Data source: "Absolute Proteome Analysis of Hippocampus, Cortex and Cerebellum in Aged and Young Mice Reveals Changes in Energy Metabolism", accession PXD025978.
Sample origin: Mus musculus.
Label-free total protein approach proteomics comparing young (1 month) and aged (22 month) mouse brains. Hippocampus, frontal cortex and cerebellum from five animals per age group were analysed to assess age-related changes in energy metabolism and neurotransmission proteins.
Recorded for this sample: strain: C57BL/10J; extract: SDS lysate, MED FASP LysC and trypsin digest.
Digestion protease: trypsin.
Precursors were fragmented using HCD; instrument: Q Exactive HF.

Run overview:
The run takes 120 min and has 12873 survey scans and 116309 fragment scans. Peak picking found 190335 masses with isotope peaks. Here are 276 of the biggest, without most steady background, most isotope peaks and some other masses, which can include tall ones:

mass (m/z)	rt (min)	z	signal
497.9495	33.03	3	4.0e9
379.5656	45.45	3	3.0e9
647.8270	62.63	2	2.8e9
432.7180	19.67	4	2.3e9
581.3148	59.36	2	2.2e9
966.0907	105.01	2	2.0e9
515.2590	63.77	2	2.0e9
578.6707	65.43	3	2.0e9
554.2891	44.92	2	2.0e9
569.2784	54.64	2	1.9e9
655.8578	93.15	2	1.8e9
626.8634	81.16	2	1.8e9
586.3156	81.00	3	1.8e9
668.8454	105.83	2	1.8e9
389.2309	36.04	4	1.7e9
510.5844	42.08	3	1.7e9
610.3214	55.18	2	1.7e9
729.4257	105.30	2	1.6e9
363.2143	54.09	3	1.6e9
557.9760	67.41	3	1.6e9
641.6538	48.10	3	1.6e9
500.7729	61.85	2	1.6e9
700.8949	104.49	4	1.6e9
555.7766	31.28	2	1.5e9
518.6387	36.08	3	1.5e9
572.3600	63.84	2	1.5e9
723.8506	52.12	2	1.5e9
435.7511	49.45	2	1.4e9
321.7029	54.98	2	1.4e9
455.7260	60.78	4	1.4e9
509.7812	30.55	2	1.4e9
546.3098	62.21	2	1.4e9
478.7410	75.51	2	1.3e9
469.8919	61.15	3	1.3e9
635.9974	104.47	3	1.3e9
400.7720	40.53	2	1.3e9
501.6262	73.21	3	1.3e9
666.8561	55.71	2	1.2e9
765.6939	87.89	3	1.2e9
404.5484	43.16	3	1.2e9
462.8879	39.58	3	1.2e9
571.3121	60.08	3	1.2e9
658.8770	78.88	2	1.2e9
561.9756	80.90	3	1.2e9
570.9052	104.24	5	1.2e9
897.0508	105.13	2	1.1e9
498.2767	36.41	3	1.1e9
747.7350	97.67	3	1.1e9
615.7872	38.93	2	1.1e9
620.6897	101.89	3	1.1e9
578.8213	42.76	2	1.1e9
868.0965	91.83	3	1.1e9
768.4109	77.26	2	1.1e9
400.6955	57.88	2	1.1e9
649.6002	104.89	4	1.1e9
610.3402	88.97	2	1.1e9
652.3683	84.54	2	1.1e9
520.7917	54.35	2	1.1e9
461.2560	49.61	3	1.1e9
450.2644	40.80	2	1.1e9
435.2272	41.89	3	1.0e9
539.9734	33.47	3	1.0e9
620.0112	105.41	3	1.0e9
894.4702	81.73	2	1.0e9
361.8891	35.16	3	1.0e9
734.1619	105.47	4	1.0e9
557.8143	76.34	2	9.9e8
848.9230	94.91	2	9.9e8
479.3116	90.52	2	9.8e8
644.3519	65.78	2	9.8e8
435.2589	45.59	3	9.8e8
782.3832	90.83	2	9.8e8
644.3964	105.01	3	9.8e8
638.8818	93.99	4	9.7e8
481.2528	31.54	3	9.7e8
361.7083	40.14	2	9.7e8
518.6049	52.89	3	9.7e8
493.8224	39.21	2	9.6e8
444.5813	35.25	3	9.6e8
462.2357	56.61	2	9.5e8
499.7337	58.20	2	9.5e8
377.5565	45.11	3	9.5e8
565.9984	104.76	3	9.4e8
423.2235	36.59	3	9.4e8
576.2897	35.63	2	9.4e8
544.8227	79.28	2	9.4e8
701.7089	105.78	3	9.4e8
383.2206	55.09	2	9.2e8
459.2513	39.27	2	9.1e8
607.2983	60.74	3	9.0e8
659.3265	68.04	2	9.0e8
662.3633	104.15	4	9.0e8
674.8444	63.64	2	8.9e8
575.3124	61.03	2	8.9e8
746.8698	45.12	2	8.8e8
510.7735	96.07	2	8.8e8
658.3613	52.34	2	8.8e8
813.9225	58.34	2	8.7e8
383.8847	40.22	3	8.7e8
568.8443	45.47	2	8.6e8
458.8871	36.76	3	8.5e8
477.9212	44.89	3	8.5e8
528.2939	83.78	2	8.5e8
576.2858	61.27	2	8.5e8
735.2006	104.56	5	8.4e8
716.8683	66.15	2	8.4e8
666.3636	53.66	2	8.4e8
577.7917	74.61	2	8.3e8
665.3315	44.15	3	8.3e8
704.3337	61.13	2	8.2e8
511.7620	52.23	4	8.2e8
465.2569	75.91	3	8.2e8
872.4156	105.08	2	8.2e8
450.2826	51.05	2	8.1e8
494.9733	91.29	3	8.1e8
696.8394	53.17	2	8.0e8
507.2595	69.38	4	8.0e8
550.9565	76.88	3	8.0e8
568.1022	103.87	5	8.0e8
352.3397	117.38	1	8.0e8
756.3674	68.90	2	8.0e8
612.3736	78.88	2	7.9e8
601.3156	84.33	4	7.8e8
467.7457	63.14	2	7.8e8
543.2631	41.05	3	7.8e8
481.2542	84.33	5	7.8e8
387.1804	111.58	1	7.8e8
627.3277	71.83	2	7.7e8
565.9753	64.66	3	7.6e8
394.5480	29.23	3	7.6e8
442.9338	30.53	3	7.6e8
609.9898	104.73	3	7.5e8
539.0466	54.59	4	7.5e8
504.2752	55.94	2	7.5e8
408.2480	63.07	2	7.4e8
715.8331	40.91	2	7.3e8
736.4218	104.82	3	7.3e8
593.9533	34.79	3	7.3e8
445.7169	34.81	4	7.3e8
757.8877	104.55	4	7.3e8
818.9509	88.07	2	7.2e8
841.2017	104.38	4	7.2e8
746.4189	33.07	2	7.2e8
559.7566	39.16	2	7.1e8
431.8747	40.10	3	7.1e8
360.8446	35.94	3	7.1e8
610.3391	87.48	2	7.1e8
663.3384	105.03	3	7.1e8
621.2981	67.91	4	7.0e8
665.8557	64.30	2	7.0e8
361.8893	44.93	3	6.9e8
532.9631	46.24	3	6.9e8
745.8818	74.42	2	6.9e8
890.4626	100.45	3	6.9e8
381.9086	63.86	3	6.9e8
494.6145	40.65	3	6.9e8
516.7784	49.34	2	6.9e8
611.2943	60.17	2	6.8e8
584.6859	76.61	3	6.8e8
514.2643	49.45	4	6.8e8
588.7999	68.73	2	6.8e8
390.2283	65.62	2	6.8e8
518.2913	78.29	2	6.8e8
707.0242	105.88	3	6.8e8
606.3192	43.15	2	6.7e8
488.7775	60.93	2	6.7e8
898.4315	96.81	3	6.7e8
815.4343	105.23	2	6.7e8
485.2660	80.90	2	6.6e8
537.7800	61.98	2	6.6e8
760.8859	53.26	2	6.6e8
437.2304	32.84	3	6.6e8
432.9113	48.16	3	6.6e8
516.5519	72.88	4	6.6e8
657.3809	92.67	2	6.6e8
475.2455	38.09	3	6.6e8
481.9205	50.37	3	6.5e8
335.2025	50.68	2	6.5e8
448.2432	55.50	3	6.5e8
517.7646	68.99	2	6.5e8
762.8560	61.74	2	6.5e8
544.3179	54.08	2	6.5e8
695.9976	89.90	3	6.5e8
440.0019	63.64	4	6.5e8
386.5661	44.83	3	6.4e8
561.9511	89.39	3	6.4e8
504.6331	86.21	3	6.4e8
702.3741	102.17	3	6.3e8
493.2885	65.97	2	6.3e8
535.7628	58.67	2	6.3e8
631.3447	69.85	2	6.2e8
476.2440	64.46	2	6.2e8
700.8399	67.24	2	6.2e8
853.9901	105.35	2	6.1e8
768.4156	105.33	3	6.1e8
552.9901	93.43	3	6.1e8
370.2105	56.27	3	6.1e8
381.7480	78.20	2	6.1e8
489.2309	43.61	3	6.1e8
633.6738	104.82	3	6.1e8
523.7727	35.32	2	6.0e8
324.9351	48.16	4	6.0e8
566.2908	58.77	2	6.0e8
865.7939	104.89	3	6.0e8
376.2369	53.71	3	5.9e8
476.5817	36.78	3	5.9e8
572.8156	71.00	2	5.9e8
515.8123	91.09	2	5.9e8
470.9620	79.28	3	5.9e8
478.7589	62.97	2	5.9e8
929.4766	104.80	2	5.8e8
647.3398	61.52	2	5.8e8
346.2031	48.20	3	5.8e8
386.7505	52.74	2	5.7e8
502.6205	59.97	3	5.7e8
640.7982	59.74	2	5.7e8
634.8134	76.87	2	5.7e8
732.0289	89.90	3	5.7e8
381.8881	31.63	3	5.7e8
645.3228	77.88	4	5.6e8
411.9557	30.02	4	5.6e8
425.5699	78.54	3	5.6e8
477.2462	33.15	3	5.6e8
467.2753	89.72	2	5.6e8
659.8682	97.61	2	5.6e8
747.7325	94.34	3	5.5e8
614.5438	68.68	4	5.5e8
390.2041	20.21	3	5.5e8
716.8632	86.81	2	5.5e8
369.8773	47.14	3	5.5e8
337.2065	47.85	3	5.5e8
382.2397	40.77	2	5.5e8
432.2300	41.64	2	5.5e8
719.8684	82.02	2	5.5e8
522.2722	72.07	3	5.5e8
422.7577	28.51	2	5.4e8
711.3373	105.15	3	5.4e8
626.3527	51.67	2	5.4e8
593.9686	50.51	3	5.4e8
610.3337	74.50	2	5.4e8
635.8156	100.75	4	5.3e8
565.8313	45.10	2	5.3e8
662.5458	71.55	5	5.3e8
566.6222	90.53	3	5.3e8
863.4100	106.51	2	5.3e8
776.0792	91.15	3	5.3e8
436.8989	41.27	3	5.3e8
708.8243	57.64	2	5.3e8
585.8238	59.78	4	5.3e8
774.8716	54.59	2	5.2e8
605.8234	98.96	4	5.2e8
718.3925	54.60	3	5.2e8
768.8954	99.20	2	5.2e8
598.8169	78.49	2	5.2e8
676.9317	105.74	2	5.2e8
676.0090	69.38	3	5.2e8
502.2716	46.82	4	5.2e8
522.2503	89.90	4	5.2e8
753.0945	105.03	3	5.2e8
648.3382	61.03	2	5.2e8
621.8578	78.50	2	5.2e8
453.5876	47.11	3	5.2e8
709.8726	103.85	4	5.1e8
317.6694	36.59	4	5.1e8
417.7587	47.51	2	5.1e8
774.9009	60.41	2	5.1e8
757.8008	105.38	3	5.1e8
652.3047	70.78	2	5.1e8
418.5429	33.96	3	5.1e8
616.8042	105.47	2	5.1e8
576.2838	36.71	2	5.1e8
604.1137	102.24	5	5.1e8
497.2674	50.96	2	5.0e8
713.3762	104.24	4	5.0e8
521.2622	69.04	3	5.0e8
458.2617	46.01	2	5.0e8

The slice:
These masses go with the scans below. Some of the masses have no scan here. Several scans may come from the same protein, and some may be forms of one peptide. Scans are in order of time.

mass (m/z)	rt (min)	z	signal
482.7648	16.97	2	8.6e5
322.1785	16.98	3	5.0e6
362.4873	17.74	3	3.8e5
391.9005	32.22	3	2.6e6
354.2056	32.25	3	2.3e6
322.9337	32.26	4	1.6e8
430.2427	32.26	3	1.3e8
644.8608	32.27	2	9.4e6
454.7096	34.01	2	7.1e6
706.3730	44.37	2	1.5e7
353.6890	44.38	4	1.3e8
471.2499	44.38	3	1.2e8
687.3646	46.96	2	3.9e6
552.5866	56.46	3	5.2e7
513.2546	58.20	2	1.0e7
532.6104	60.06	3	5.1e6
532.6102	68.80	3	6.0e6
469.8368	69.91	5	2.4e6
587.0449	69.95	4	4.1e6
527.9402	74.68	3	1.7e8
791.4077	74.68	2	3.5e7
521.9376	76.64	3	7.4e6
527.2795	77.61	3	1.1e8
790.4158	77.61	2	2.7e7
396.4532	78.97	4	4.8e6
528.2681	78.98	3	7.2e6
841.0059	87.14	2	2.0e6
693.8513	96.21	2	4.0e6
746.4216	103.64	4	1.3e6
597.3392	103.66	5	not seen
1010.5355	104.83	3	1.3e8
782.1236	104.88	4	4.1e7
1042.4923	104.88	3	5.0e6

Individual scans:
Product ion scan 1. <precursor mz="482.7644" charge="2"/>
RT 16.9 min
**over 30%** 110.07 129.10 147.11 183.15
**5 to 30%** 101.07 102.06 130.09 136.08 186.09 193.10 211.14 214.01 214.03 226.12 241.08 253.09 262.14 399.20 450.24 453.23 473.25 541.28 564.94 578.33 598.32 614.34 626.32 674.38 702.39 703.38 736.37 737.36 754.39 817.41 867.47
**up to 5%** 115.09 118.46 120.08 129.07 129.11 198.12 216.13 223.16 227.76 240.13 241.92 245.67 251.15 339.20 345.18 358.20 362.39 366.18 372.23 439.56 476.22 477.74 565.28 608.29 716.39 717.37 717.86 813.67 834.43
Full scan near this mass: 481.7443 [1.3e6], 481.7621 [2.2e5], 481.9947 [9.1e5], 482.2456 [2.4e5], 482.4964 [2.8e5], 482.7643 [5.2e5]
Matches:
- PLQNLHDK | firm
Peak identities: y1-H2O 129.10; Imm-H 110.07; a2 183.15; y1 147.11; y1-NH3 130.09; y6 754.39; y7 867.47; y2 262.14; y6-NH3 737.36; y5 626.32; b2 211.14; y3 399.20; b6 703.38; y6-H2O 736.37; Imm-Q 101.07; internal HD 253.09; internal LHD 366.18; internal LH 251.15; internal LH-CO 223.16; b3 339.20

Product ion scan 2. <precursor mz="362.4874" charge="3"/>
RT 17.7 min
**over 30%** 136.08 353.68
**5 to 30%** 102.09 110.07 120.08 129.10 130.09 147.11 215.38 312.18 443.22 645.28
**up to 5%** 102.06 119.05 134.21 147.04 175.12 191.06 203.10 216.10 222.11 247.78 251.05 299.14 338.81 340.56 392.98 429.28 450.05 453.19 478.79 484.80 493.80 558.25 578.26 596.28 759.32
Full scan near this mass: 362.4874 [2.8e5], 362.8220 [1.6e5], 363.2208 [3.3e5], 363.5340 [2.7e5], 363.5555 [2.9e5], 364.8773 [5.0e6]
Matches:
- YYNSDMHR | firm
Peak identities: Imm-Y 136.08; Imm-H 110.07; y5 645.28; y3 443.22; y2 312.18; a2 299.14; y1 175.12; y6 759.32; y4 558.25; y7-NH3++ 453.19; y3++ 222.11

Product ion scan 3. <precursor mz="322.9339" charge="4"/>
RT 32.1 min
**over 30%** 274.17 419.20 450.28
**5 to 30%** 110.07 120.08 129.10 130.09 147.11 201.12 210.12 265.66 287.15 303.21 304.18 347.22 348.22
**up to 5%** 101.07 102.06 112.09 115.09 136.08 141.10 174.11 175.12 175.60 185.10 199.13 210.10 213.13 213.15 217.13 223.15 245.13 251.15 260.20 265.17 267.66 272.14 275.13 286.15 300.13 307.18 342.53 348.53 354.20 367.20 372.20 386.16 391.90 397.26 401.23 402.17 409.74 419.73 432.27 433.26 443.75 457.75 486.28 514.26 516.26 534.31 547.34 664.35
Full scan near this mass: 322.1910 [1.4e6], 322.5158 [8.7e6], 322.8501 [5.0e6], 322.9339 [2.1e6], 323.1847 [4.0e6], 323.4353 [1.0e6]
Matches:
- DLREIQHHLK | good
Peak identities: y1-H2O 129.10; Imm-H 110.07; y1 147.11; y1-NH3 130.09; a2 201.12; y8+++ 354.20; y3 397.26; Imm-R-NH3 112.09; Imm-Q 101.07; y4++ 267.66; y2 260.20; y7-H2O++ 443.75; y4 534.31; y9+++ 391.90; y3++ 199.13; Imm-E 102.06; b4 514.26

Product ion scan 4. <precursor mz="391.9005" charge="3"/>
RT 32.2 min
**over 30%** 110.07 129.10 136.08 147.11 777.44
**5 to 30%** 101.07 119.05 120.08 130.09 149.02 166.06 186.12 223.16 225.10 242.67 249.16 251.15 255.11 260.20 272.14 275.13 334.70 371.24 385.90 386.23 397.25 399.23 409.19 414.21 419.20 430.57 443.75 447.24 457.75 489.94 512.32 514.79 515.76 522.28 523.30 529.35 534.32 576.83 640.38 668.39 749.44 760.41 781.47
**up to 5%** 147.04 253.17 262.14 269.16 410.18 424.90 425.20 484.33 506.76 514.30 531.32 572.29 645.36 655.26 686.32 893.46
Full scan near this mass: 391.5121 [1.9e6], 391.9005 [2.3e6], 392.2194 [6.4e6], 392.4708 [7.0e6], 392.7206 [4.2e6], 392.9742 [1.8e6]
Compared with scan 3, the neutral mass is about 115.03 Da lighter. Shared peaks include that scan's y1, y2, y3 and y4. Shifted by that mass: that scan's b4 to 399.23 (b3 here).
Matches:
- LREIQHHLK | firm
Peak identities: Imm-H 110.07; y1-H2O 129.10; y1 147.11; b6 777.44; y1-NH3 130.09; y2 260.20; y7-H2O++ 443.75; b5 640.38; internal HL 251.15; b7++ 457.75; b3 399.23; b4 512.32; precursor-NH3+++ 386.23; y8-NH3++ 522.28; Imm-Q 101.07; y3 397.25; internal HH 275.13; y4 534.32; a6 749.44; internal HL-CO 223.16; a3 371.24; b6-NH3 760.41; precursor-H2O+++ 385.90; b8++ 514.30; b2-NH3 253.17; y5-NH3 645.36

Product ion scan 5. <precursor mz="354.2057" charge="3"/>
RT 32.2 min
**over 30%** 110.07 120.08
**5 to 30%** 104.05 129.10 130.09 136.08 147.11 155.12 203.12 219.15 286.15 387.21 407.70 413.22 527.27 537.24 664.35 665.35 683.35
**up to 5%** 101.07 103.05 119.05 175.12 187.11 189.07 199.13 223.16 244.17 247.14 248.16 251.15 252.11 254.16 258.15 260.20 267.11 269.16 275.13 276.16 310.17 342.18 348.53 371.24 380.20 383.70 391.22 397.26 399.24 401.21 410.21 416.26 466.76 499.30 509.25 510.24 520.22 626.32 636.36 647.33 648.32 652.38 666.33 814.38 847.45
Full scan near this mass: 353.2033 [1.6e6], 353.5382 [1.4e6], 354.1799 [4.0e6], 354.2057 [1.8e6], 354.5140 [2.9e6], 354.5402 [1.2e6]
Against scan 4, the neutral mass is about 113.08 Da lighter. The two peak together, so the shorter may have broken off the longer in the ion source. Recurring here: scan 4's y1, y2 and y3. Shifted by that mass, divided by the ion's charge: scan 4's b3 to 286.15 (b2 here), b4 to 399.24 (b3 here), b6 to 664.35 (b5 here), b7++ to 401.21 (b6++ here).
Matches:
- REIQHHLK | good
Peak identities: Imm-H 110.07; y1-H2O 129.10; b5 664.35; y1-NH3 130.09; y1 147.11; b2 286.15; b3 399.24; b6++ 401.21; precursor-NH3+++ 348.53; Imm-Q 101.07; y3 397.26; a5 636.36; b5-NH3 647.33; a3 371.24; y3++ 199.13; y2 260.20

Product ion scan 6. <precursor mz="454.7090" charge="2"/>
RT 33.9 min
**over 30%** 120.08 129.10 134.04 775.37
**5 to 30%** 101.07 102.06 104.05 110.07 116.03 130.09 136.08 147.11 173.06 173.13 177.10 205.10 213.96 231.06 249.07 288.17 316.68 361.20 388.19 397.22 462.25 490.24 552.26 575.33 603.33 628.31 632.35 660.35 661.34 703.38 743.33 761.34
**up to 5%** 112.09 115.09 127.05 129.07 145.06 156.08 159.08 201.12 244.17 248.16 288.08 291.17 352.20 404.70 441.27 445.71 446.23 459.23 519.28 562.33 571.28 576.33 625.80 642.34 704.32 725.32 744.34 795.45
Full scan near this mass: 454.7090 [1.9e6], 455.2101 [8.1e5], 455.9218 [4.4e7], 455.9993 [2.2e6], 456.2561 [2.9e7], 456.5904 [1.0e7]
Matches:
- FGRELGDD | firm
Peak identities: Imm-F 120.08; y1 134.04; b7 775.37; b6 660.35; y7 761.34; b5 603.33; internal GD 173.06; y2 249.07; a5 575.33; y7-H2O 743.33; b4 490.24; b7++ 388.19; y1-H2O 116.03; a2 177.10; a6 632.35; y2-H2O 231.06; a4 462.25; Imm-E 102.06; b2 205.10; b3 361.20; Imm-R-NH3 112.09; internal GD-CO 145.06; y3-H2O 288.08; precursor-H2O++ 445.71; y6 704.32; b6-H2O 642.34

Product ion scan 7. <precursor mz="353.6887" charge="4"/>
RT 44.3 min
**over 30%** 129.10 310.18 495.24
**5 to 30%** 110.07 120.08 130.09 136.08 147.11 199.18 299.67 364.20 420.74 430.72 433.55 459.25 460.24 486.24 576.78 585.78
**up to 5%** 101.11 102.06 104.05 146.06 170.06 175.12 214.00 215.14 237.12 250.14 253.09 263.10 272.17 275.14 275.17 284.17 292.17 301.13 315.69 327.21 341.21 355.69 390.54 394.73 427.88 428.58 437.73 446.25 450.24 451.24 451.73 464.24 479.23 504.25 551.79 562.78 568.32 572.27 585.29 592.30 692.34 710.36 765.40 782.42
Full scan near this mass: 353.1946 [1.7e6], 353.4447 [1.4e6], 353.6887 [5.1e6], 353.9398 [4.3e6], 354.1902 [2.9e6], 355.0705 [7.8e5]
Matches:
- LEGRRLDFDYK | firm
Peak identities: y2 310.18; y1-H2O 129.10; y1 147.11; Imm-Y 136.08; y1-NH3 130.09; Imm-F 120.08; b7++ 420.74; y10+++ 433.55; b9++ 551.79; y9+++ 390.54; a2 215.14; Imm-E 102.06; y2-H2O 292.17; y4 572.27; Imm-K 101.11

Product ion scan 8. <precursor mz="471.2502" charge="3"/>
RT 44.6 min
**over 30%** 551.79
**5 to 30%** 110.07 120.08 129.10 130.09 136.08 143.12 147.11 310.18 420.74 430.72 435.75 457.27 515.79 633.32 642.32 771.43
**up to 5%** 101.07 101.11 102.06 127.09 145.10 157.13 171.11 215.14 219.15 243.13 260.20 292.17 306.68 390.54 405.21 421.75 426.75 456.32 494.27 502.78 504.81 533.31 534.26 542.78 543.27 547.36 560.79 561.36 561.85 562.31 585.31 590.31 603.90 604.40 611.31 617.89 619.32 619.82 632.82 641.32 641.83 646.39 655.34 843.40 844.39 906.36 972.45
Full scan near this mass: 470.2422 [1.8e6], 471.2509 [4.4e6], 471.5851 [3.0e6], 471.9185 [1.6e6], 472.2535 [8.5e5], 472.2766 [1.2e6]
Same neutral mass as scan 7, at another charge and at about the same time. Shared peaks include that scan's b7++, b9++, y1, y2 and y9+++.
Matches:
- LEGRRLDFDYK | firm
Peak identities: b9++ 551.79; y2 310.18; y1-H2O 129.10; y1 147.11; b7++ 420.74; y1-NH3 130.09; Imm-Y 136.08; Imm-F 120.08; b10++ 633.32; Imm-E 102.06; b9-NH3++ 543.27; a2 215.14; y2-H2O 292.17; b2 243.13; b9-H2O++ 542.78; y10-NH3++ 641.32; y9+++ 390.54; b8++ 494.27; y9++ 585.31; b5++ 306.68; Imm-K 101.11

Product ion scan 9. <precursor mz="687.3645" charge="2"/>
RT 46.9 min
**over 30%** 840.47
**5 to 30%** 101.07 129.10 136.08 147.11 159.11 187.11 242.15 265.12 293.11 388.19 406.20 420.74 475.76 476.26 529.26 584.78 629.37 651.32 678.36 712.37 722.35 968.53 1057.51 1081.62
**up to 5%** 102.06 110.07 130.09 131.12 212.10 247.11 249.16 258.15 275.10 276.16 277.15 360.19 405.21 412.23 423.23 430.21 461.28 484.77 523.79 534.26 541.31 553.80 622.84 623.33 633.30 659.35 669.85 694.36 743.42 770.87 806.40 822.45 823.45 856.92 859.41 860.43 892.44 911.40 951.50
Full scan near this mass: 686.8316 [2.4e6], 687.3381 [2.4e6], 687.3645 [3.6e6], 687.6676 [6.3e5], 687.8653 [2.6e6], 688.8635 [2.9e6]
Matches:
- EYLQPNPASRAK | firm
Peak identities: y8 840.47; b2 293.11; a2 265.12; y6 629.37; y9 968.53; b3-H2O 388.19; internal LQ 242.15; b3 406.20; y8++ 420.74; y9-NH3++ 476.26; precursor-H2O++ 678.36; y1 147.11; y9-H2O++ 475.76; Imm-Q 101.07; Imm-Y 136.08; y1-H2O 129.10; y10 1081.62; y8-NH3 823.45; y9-NH3 951.50; internal YL-CO 249.16; b2-H2O 275.10; y7 743.42; internal YLQ 405.21; internal PN 212.10; a1 102.06; y10++ 541.31; y1-NH3 130.09; internal YL 277.15; b4 534.26; y8-H2O 822.45; y11++ 622.84; y8-NH3++ 412.23; y9++ 484.77; y4 461.28

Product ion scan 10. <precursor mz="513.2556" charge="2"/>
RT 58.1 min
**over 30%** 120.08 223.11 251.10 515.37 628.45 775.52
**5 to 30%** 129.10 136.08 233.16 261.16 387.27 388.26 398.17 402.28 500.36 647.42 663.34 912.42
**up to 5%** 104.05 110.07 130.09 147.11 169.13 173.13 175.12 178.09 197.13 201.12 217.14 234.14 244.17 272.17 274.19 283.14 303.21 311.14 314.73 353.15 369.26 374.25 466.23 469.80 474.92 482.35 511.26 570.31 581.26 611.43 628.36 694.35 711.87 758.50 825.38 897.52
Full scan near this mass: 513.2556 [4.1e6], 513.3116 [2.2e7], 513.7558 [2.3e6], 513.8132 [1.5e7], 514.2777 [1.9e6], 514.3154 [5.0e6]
Matches:
- LSMIN[+0.9840]TMSK | good
Peak identities: y8 912.42; y1-H2O 129.10; y1 147.11; Imm-M 104.05; y7 825.38; a2 173.13; y5 581.26; y6 694.35; y1-NH3 130.09; b2 201.12; y4 466.23; y2 234.14

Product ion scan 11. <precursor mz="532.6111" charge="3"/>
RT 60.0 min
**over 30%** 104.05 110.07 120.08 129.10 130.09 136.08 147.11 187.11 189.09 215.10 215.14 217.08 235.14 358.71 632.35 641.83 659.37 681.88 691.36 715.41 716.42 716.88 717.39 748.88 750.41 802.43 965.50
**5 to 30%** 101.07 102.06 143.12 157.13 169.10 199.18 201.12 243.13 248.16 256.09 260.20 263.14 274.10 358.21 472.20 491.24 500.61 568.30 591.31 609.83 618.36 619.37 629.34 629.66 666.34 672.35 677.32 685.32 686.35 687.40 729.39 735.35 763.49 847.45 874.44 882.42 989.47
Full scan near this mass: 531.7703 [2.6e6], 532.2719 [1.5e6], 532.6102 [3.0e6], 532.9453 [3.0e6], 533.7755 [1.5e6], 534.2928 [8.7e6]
Matches:
- VDVTSRAVM[+15.9949]EIMTK | fair
- VDVTSRAVMEIM[+15.9949]TK | speculative
The doubt is over which residue is modified.
Peak identities (top candidate): y1 147.11; y1-H2O 129.10; y13++ 748.88; y13-CH4SO++ 716.88; y12++ 691.36; b2 215.10; a2 187.11; y11++ 641.83; y12-CH4SO++ 659.37; Imm-M 104.05; y1-NH3 130.09; y2 248.16; y11-CH4SO++ 609.83; Imm-E 102.06; y10++ 591.31; b7 729.39

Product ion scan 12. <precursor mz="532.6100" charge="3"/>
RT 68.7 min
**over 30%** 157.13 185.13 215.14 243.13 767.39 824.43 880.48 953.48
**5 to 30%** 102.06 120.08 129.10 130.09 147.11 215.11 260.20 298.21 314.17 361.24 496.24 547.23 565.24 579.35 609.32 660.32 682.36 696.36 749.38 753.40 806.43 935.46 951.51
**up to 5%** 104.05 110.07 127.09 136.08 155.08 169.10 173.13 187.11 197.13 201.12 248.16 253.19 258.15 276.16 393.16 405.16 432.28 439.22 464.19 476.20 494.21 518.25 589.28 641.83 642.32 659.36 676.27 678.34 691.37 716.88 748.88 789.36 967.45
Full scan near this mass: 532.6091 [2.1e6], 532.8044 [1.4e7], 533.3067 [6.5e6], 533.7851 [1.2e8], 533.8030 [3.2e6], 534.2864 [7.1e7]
Matches:
- VDVTSRAVM[+15.9949]EIMTK | fair
- VDVTSRAVMEIM[+15.9949]TK | speculative
The doubt is over which residue is modified.
Peak identities (top candidate): y12-H2O++ 682.36; y1 147.11; y1-H2O 129.10; b3 314.17; y13++ iso1 749.38; b11++ 609.32; y1-NH3 130.09; Imm-E 102.06; b2 215.11; y13++ 748.88; y11++ 641.83; y12++ 691.37; a2 187.11; y13-CH4SO++ 716.88; y2 248.16; Imm-M 104.05
Further peaks fit a co-eluting peptide: LALASLGYEK/2 at m/z 532.80, with b2 185.13; y2 276.16; b3 298.21; y3 439.22; y4 496.24; y6 696.36; y7 767.39; y8 880.48; y9 951.51

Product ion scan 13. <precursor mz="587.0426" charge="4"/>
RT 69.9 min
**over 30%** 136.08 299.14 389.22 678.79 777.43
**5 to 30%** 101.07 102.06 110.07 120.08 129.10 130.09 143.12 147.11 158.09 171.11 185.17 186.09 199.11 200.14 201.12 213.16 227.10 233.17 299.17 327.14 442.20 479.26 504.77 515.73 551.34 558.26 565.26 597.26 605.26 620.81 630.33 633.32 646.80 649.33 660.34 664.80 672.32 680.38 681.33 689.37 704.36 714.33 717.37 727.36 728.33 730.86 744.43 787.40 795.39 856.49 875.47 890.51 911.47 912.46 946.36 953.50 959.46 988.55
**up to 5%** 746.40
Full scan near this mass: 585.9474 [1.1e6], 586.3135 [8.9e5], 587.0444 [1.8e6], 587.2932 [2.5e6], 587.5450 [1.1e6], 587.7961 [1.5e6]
Matches:
- YYNSDMHRAAFVLPEFTRK | good
Peak identities: Imm-Y 136.08; y6 777.43; y6++ 389.22; a2 299.14; b11++ 678.79; Imm-F 120.08; b10++ 605.26; y1-H2O 129.10; y1 147.11; Imm-H 110.07; b12++ 728.33; y5 680.38; internal VL-CO 185.17; Imm-E 102.06; y1-NH3 130.09; y7 890.51; internal PE 227.10; internal PE-CO 199.11; internal VL 213.16; b2 327.14

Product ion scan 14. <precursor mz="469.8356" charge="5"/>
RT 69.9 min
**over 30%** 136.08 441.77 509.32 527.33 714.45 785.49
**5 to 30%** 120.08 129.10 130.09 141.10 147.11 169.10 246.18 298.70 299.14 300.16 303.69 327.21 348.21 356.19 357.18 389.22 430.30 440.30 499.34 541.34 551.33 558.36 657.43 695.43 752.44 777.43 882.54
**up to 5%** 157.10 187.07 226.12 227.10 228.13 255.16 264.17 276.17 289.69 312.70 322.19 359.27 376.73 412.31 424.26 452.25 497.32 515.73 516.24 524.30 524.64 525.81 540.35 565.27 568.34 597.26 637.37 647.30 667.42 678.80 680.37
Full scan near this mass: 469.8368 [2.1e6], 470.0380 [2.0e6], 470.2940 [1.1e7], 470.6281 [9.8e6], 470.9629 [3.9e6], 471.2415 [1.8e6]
Same neutral mass as scan 13, at another charge and at about the same time. Recurring here: scan 13's b11++, y1, y5, y6 and y6++.
Matches:
- YYNSDMHRAAFVLPEFTRK | good
Peak identities: Imm-Y 136.08; y6 777.43; Imm-F 120.08; y1 147.11; y1-H2O 129.10; y6++ 389.22; y4 551.33; a2 299.14; y1-NH3 130.09; y5 680.37; b11++ 678.80; y4++ 276.17; y13+++ 524.64

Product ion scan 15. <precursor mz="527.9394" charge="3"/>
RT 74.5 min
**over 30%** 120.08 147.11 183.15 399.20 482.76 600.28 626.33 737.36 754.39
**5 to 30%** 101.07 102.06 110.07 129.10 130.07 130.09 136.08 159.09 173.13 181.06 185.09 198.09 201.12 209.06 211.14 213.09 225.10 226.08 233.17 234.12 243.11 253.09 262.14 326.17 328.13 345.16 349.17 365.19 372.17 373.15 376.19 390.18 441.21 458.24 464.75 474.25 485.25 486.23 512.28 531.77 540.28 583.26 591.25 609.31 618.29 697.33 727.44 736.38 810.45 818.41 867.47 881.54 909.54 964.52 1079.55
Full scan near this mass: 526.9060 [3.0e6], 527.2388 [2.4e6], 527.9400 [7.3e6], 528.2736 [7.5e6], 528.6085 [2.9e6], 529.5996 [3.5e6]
Compared with scan 1, the neutral mass is about 617.28 Da heavier. The peaks in common include that scan's y1, y2, y3, y5, y6 and y7.
Matches:
- QNFIDPLQNLHDK | firm
Peak identities: Imm-F 120.08; y8++ 482.76; b5-H2O 600.28; y6-NH3 737.36; y6 754.39; y1 147.11; y5 626.33; internal PL-CO 183.15; y3 399.20; a1 101.07; Imm-H 110.07; y9++ 540.28; y7 867.47; y1-H2O 129.10; y8 964.52; b3-NH3 373.15; b2-NH3 226.08; y1-NH3 130.09; internal PL 211.14; y6-H2O 736.38; y2 262.14; b5 618.29; b2 243.11; y8-NH3++ 474.25; b6-H2O 697.33; b2-H2O 225.10; internal HD 253.09; y4 512.28; y9 1079.55; internal DP 213.09; b3-H2O 372.17; internal DP-CO 185.09; b4-H2O 485.25; b3 390.18; b4-NH3 486.23; internal IDP 326.17; internal NLH 365.19

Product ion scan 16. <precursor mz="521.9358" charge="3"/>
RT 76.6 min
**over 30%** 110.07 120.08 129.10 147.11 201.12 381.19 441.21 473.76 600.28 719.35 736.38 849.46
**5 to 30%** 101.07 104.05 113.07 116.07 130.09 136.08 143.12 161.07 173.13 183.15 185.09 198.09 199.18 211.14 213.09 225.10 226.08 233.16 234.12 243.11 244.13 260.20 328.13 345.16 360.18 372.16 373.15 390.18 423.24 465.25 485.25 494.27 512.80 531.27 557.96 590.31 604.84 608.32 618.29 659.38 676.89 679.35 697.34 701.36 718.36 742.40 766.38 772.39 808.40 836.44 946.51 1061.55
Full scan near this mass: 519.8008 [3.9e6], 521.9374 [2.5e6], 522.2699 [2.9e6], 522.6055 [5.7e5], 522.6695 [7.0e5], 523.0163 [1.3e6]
Against scan 15, this peptide measures about 18.01 Da lighter. Shared peaks include scan 15's b2, b3, b5 and y1. Shifted by that mass: that scan's y2 to 244.13, y3 to 381.19, y4 to 494.27, y5 to 608.32, y6 to 736.38.
Matches:
- QNFIDPLQNLHD[-18.0106]K | good
Peak identities: Imm-F 120.08; y8++ 473.76; y6 736.38; y3 381.19; b5-H2O 600.28; y6-NH3 719.35; y7 849.46; y1-H2O 129.10; Imm-H 110.07; y1 147.11; y8 946.51; a1 101.07; y5 608.32; internal PL-CO 183.15; b3-NH3 373.15; y1-NH3 130.09; y12++ 718.36; y9++ 531.27; y2 244.13; b2-H2O 225.10; b2-NH3 226.08; internal DP-CO 185.09; b2 243.11; b5 618.29; y8-NH3++ 465.25; y9 1061.55; internal PL 211.14; internal DP 213.09; b3-H2O 372.16; y4 494.27; b3 390.18; b4-H2O 485.25; y6-NH3++ 360.18; b6-H2O 697.34; y5-H2O 590.31

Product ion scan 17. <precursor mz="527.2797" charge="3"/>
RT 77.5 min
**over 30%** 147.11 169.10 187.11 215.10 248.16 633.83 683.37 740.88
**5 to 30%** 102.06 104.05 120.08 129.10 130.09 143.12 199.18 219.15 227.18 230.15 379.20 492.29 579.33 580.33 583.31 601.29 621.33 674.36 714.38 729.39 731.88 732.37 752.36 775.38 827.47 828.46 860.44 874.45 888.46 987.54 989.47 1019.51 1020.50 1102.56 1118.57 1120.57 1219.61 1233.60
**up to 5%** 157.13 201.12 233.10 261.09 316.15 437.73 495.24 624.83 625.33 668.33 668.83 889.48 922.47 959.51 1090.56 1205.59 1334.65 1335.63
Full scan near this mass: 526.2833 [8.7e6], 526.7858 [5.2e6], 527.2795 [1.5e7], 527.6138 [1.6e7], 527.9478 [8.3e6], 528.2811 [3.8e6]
Matches:
- VDVTSRAVMEIMTK | firm
Peak identities: y13++ 740.88; y12++ 683.37; b2 215.10; y2 248.16; a2 187.11; y11++ 633.83; y1 147.11; y1-H2O 129.10; y3 379.20; Imm-M 104.05; y1-NH3 130.09; y10++ 583.31; y4 492.29; y2-H2O 230.15; y13-H2O++ 731.88; y13-NH3++ 732.37; b7 729.39; y12-H2O++ 674.36; y5 621.33; b8 828.46; Imm-E 102.06; internal ME 261.09; internal MT 233.10; internal DVT 316.15; internal VT 201.12; y11-NH3++ 625.33; y11-H2O++ 624.83

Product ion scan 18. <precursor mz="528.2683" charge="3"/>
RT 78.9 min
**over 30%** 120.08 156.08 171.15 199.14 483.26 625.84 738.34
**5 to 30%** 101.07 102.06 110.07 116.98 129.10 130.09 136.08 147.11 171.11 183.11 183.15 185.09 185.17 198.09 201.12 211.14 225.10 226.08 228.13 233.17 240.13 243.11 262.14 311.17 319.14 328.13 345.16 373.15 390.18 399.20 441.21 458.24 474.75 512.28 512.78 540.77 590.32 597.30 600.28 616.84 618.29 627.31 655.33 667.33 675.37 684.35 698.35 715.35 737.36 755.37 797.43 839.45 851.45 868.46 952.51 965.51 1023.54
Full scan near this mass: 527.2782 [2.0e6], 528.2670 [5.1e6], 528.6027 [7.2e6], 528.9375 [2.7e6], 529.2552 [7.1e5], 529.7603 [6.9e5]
Relative to scan 15, the neutral mass is about 0.99 Da heavier. The peaks in common include that scan's b2, b3, b5, y1, y2, y3 and y4. Moved by the same mass, divided by the ion's charge: scan 15's y5 to 627.31, y6 to 755.37, y7 to 868.46, y8 to 965.51, y8++ to 483.26.
Matches:
- QNFIDPLQN[+0.9840]LHDK | firm
Peak identities: Imm-F 120.08; y8++ 483.26; y6-NH3 738.34; b5-H2O 600.28; y4 512.28; Imm-H 110.07; y5 627.31; y1 147.11; y1-H2O 129.10; y6 755.37; a1 101.07; internal PL-CO 183.15; y6-H2O 737.36; y3 399.20; y8 965.51; b5 618.29; y7 868.46; y1-NH3 130.09; b3-NH3 373.15; y9++ 540.77; y10++ 597.30; y2 262.14; b2-NH3 226.08; b2 243.11; b3 390.18; internal PL 211.14; b2-H2O 225.10; y8-NH3++ 474.75; b6 715.35

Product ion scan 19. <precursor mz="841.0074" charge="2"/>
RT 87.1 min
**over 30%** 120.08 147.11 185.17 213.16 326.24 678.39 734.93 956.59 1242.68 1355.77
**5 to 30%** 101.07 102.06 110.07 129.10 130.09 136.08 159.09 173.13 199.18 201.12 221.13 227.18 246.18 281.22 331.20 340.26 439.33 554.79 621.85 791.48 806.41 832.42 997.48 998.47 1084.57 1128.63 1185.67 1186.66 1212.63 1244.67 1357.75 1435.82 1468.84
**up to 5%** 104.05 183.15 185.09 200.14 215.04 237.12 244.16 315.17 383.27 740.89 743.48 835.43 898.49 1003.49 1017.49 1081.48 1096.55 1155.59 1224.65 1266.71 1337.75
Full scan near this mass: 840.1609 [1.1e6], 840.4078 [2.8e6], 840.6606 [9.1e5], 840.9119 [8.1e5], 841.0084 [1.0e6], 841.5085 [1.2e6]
Matches:
- VLIIGGGDGGVLREVVK | firm
Peak identities: b2 213.16; y13 1242.68; b3 326.24; y1 147.11; y15++ 734.93; y14 1355.77; y14++ 678.39; y9 956.59; a2 185.17; y12 1185.67; y1-H2O 129.10; internal LI 227.18; internal LI-CO 199.18; y1-NH3 130.09; y13++ 621.85; y2 246.18; internal LII 340.26; Imm-E 102.06; y11 1128.63; y16++ 791.48; y15 1468.84; b15 1435.82; b4 439.33; y13-H2O 1224.65; y6 743.48; y14-H2O 1337.75

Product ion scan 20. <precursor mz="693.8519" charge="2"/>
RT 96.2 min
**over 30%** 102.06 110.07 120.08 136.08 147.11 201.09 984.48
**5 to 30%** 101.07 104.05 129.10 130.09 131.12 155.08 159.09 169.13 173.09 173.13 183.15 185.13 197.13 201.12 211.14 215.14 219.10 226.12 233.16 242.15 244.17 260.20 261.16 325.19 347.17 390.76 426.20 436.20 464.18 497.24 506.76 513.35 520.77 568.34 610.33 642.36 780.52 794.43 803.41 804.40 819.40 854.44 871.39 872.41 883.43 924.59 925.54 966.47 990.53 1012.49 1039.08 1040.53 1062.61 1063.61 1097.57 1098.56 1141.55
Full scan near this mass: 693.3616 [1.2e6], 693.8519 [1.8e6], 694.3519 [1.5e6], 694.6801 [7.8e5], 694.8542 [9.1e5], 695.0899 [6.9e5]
Matches:
- GPGYPQAEALLAEA | fair
Peak identities: y2-H2O 201.09; Imm-Y 136.08; b10 984.48; Imm-E 102.06; b9 871.39; b11 1097.57; b2 155.08; internal PQAE 426.20; y2 219.10; Imm-Q 101.07; b10-H2O 966.47; internal PQAEA 497.24

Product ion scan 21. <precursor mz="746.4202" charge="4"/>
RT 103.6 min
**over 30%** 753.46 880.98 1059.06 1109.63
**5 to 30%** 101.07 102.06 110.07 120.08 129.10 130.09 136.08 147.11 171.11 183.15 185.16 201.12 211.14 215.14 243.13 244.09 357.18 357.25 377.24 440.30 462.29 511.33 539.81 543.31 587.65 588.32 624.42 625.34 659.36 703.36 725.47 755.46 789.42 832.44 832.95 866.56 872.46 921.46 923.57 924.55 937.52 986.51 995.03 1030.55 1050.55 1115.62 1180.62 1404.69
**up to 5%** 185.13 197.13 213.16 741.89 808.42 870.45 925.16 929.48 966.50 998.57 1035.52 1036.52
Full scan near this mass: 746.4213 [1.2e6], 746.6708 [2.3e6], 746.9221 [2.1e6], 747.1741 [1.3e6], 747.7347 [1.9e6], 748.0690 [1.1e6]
Matches:
- RIAVALEIGADLPSNHVIDRWLGEPIK | firm
Peak identities: b7 753.46; y15++ 880.98; y19++ 1059.06; b11 1109.63; b6 624.42; b5 511.33; y17++ 995.03; y16++ 937.52; y1 147.11; Imm-E 102.06; y3 357.25; y15+++ 587.65; y1-H2O 129.10; y18++ 1030.55; internal GAD 244.09; b9 923.57; internal IGAD 357.18; b8 866.56; Imm-H 110.07; b7++ 377.24; y20++ 1115.62; y1-NH3 130.09; b9++ 462.29; y14++ iso1 832.95; y16+++ 625.34; y15-NH3++ 872.46; internal LE-CO 215.14; internal LE 243.13; b4 440.30; y17-NH3++ 986.51; internal LP-CO 183.15; a7 725.47; internal AV 171.11; internal VI-CO 185.16; y14++ 832.44; y19-NH3++ 1050.55; internal LP 211.14; y5 543.31; internal VI 213.16; internal IA 185.13; y8 998.57

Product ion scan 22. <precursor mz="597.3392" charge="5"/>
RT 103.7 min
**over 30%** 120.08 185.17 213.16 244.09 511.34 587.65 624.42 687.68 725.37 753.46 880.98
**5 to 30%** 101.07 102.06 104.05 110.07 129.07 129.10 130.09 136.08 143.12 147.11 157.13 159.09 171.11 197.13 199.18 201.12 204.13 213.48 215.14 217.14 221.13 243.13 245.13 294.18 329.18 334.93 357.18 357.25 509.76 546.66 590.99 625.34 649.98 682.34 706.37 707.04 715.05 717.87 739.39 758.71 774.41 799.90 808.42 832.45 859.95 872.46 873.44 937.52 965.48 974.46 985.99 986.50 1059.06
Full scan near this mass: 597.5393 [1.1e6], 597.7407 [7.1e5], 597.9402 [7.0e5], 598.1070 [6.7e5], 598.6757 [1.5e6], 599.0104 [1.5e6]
The same neutral mass as scan 21, at another charge and at about the same time. Shared peaks include that scan's b7, y1, y3, y14++, y15++, y15+++, y16++ and y19++.
Matches:
- RIAVALEIGADLPSNHVIDRWLGEPIK | good
Peak identities: y15++ 880.98; b7 753.46; b5 511.34; y15+++ 587.65; internal GAD 244.09; b6 624.42; y1 147.11; Imm-E 102.06; y1-H2O 129.10; Imm-H 110.07; y1-NH3 130.09; y14++ 832.45; internal IGAD 357.18; y16++ 937.52; y19++ 1059.06; Imm-W 159.09; y3 357.25; y15-NH3++ 872.46

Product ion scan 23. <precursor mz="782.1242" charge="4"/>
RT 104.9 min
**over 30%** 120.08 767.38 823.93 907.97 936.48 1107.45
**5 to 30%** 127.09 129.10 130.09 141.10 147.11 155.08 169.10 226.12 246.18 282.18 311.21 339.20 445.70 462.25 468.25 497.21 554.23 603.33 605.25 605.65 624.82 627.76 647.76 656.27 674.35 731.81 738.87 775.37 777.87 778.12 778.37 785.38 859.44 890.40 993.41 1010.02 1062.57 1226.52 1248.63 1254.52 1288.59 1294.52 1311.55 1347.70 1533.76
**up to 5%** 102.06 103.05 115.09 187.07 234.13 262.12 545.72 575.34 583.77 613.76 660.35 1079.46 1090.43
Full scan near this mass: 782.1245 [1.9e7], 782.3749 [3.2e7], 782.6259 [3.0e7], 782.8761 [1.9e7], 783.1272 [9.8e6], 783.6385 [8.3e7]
Compared with scan 6, the neutral mass is about 2217.06 Da heavier. The peaks in common include scan 6's b5, b6 and b7.
Matches:
- FGRELGDDCNFGPALGEVGEAMRELSEVK | firm
Peak identities: Imm-F 120.08; y14++ 767.38; y17++ 907.97; y18++ 936.48; y15++ 823.93; b10 1107.45; y2 246.18; y17+++ 605.65; y16++ 859.44; y1 147.11; internal PA 169.10; internal GPA 226.12; b12 1311.55; b8 890.40; b10++ 554.23; y1-H2O 129.10; internal PA-CO 141.10; y12++ 674.35; internal GP 155.08; b7 775.37; b9 993.41; b12-NH3++ 647.76; y11 1248.63; y1-NH3 130.09; b11++ 627.76; y19++ 1010.02; y13++ 738.87; b11 1254.52; b12-NH3 1294.52; precursor-NH3++++ iso1 778.12; b8++ 445.70; y4 462.25; b5 603.33; y11++ 624.82; precursor-NH3++++ iso2 778.37; a11 1226.52; precursor-NH3++++ 777.87; internal GP-CO 127.09; internal PAL 282.18; internal PALGE 468.25; y14 1533.76; internal GPAL 339.20; b14-NH3++ 731.81; y12 1347.70; b9++ 497.21; y9 1062.57; b12++ 656.27; b10-NH3++ 545.72; b10-NH3 1090.43; y5 575.34; Imm-E 102.06; a10 1079.46; b6 660.35; internal NF 262.12; internal NF-CO 234.13; internal GE 187.07

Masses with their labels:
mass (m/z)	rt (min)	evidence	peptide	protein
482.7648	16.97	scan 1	PLQNLHDK	Sh3gl2
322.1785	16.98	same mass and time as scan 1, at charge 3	PLQNLHDK	Sh3gl2
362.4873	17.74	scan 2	YYNSDMHR	Srm
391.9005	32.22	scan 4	LREIQHHLK	Sh3gl2
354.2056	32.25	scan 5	REIQHHLK	Sh3gl2
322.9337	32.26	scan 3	DLREIQHHLK	Sh3gl2
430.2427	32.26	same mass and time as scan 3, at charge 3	DLREIQHHLK	Sh3gl2
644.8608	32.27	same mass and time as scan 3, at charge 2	DLREIQHHLK	Sh3gl2
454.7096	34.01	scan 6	FGRELGDD	Sh3gl2
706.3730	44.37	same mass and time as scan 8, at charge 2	LEGRRLDFDYK	Sh3gl2 (or a close relative)
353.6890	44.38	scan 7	LEGRRLDFDYK	Sh3gl2 (or a close relative)
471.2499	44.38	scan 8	LEGRRLDFDYK	Sh3gl2 (or a close relative)
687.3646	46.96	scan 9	EYLQPNPASRAK	Sh3gl2 (or a close relative)
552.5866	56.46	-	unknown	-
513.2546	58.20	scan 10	LSMIN[+0.9840]TMSK	Sh3gl2
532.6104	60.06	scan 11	VDVTSRAVM[+15.9949]EIMTK (site uncertain)	Sh3gl2
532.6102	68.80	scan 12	VDVTSRAVM[+15.9949]EIMTK (site uncertain)	Sh3gl2
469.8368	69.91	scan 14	YYNSDMHRAAFVLPEFTRK	Srm
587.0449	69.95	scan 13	YYNSDMHRAAFVLPEFTRK	Srm
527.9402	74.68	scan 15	QNFIDPLQNLHDK	Sh3gl2
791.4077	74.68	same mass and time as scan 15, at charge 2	QNFIDPLQNLHDK	Sh3gl2
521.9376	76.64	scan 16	QNFIDPLQNLHD[-18.0106]K	Sh3gl2
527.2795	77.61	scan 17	VDVTSRAVMEIMTK	Sh3gl2
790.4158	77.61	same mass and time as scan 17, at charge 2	VDVTSRAVMEIMTK	Sh3gl2
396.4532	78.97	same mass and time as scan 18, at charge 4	QNFIDPLQN[+0.9840]LHDK	Sh3gl2
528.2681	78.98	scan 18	QNFIDPLQN[+0.9840]LHDK	Sh3gl2
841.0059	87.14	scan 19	VLIIGGGDGGVLREVVK	Srm
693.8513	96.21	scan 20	GPGYPQAEALLAEA (uncertain)	Sh3gl2, if the peptide is right
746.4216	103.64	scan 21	RIAVALEIGADLPSNHVIDRWLGEPIK	Prmt5
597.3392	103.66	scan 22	RIAVALEIGADLPSNHVIDRWLGEPIK	Prmt5
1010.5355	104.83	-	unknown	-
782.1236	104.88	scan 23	FGRELGDDCNFGPALGEVGEAMRELSEVK	Sh3gl2
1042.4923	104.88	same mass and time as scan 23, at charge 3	FGRELGDDCNFGPALGEVGEAMRELSEVK	Sh3gl2

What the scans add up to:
- Scans 1, 3, 4, 5, 6, 7, 8, 9, 10, 11, 12, 15, 16, 17, 18 and 23: 11 peptides of Endophilin-A1 (Sh3gl2, Q62420). These scans cover residues 40-53, 56-76, 100-128, 137-159 and 161-171 of its 352 residues. 2 of the peptides could also come from a close relative. Scan 20 may belong here too.
- Scans 2, 13, 14 and 19: 3 peptides of Spermidine synthase (Srm, Q64674). These scans cover residues 97-113 and 278-296 of its 302 residues.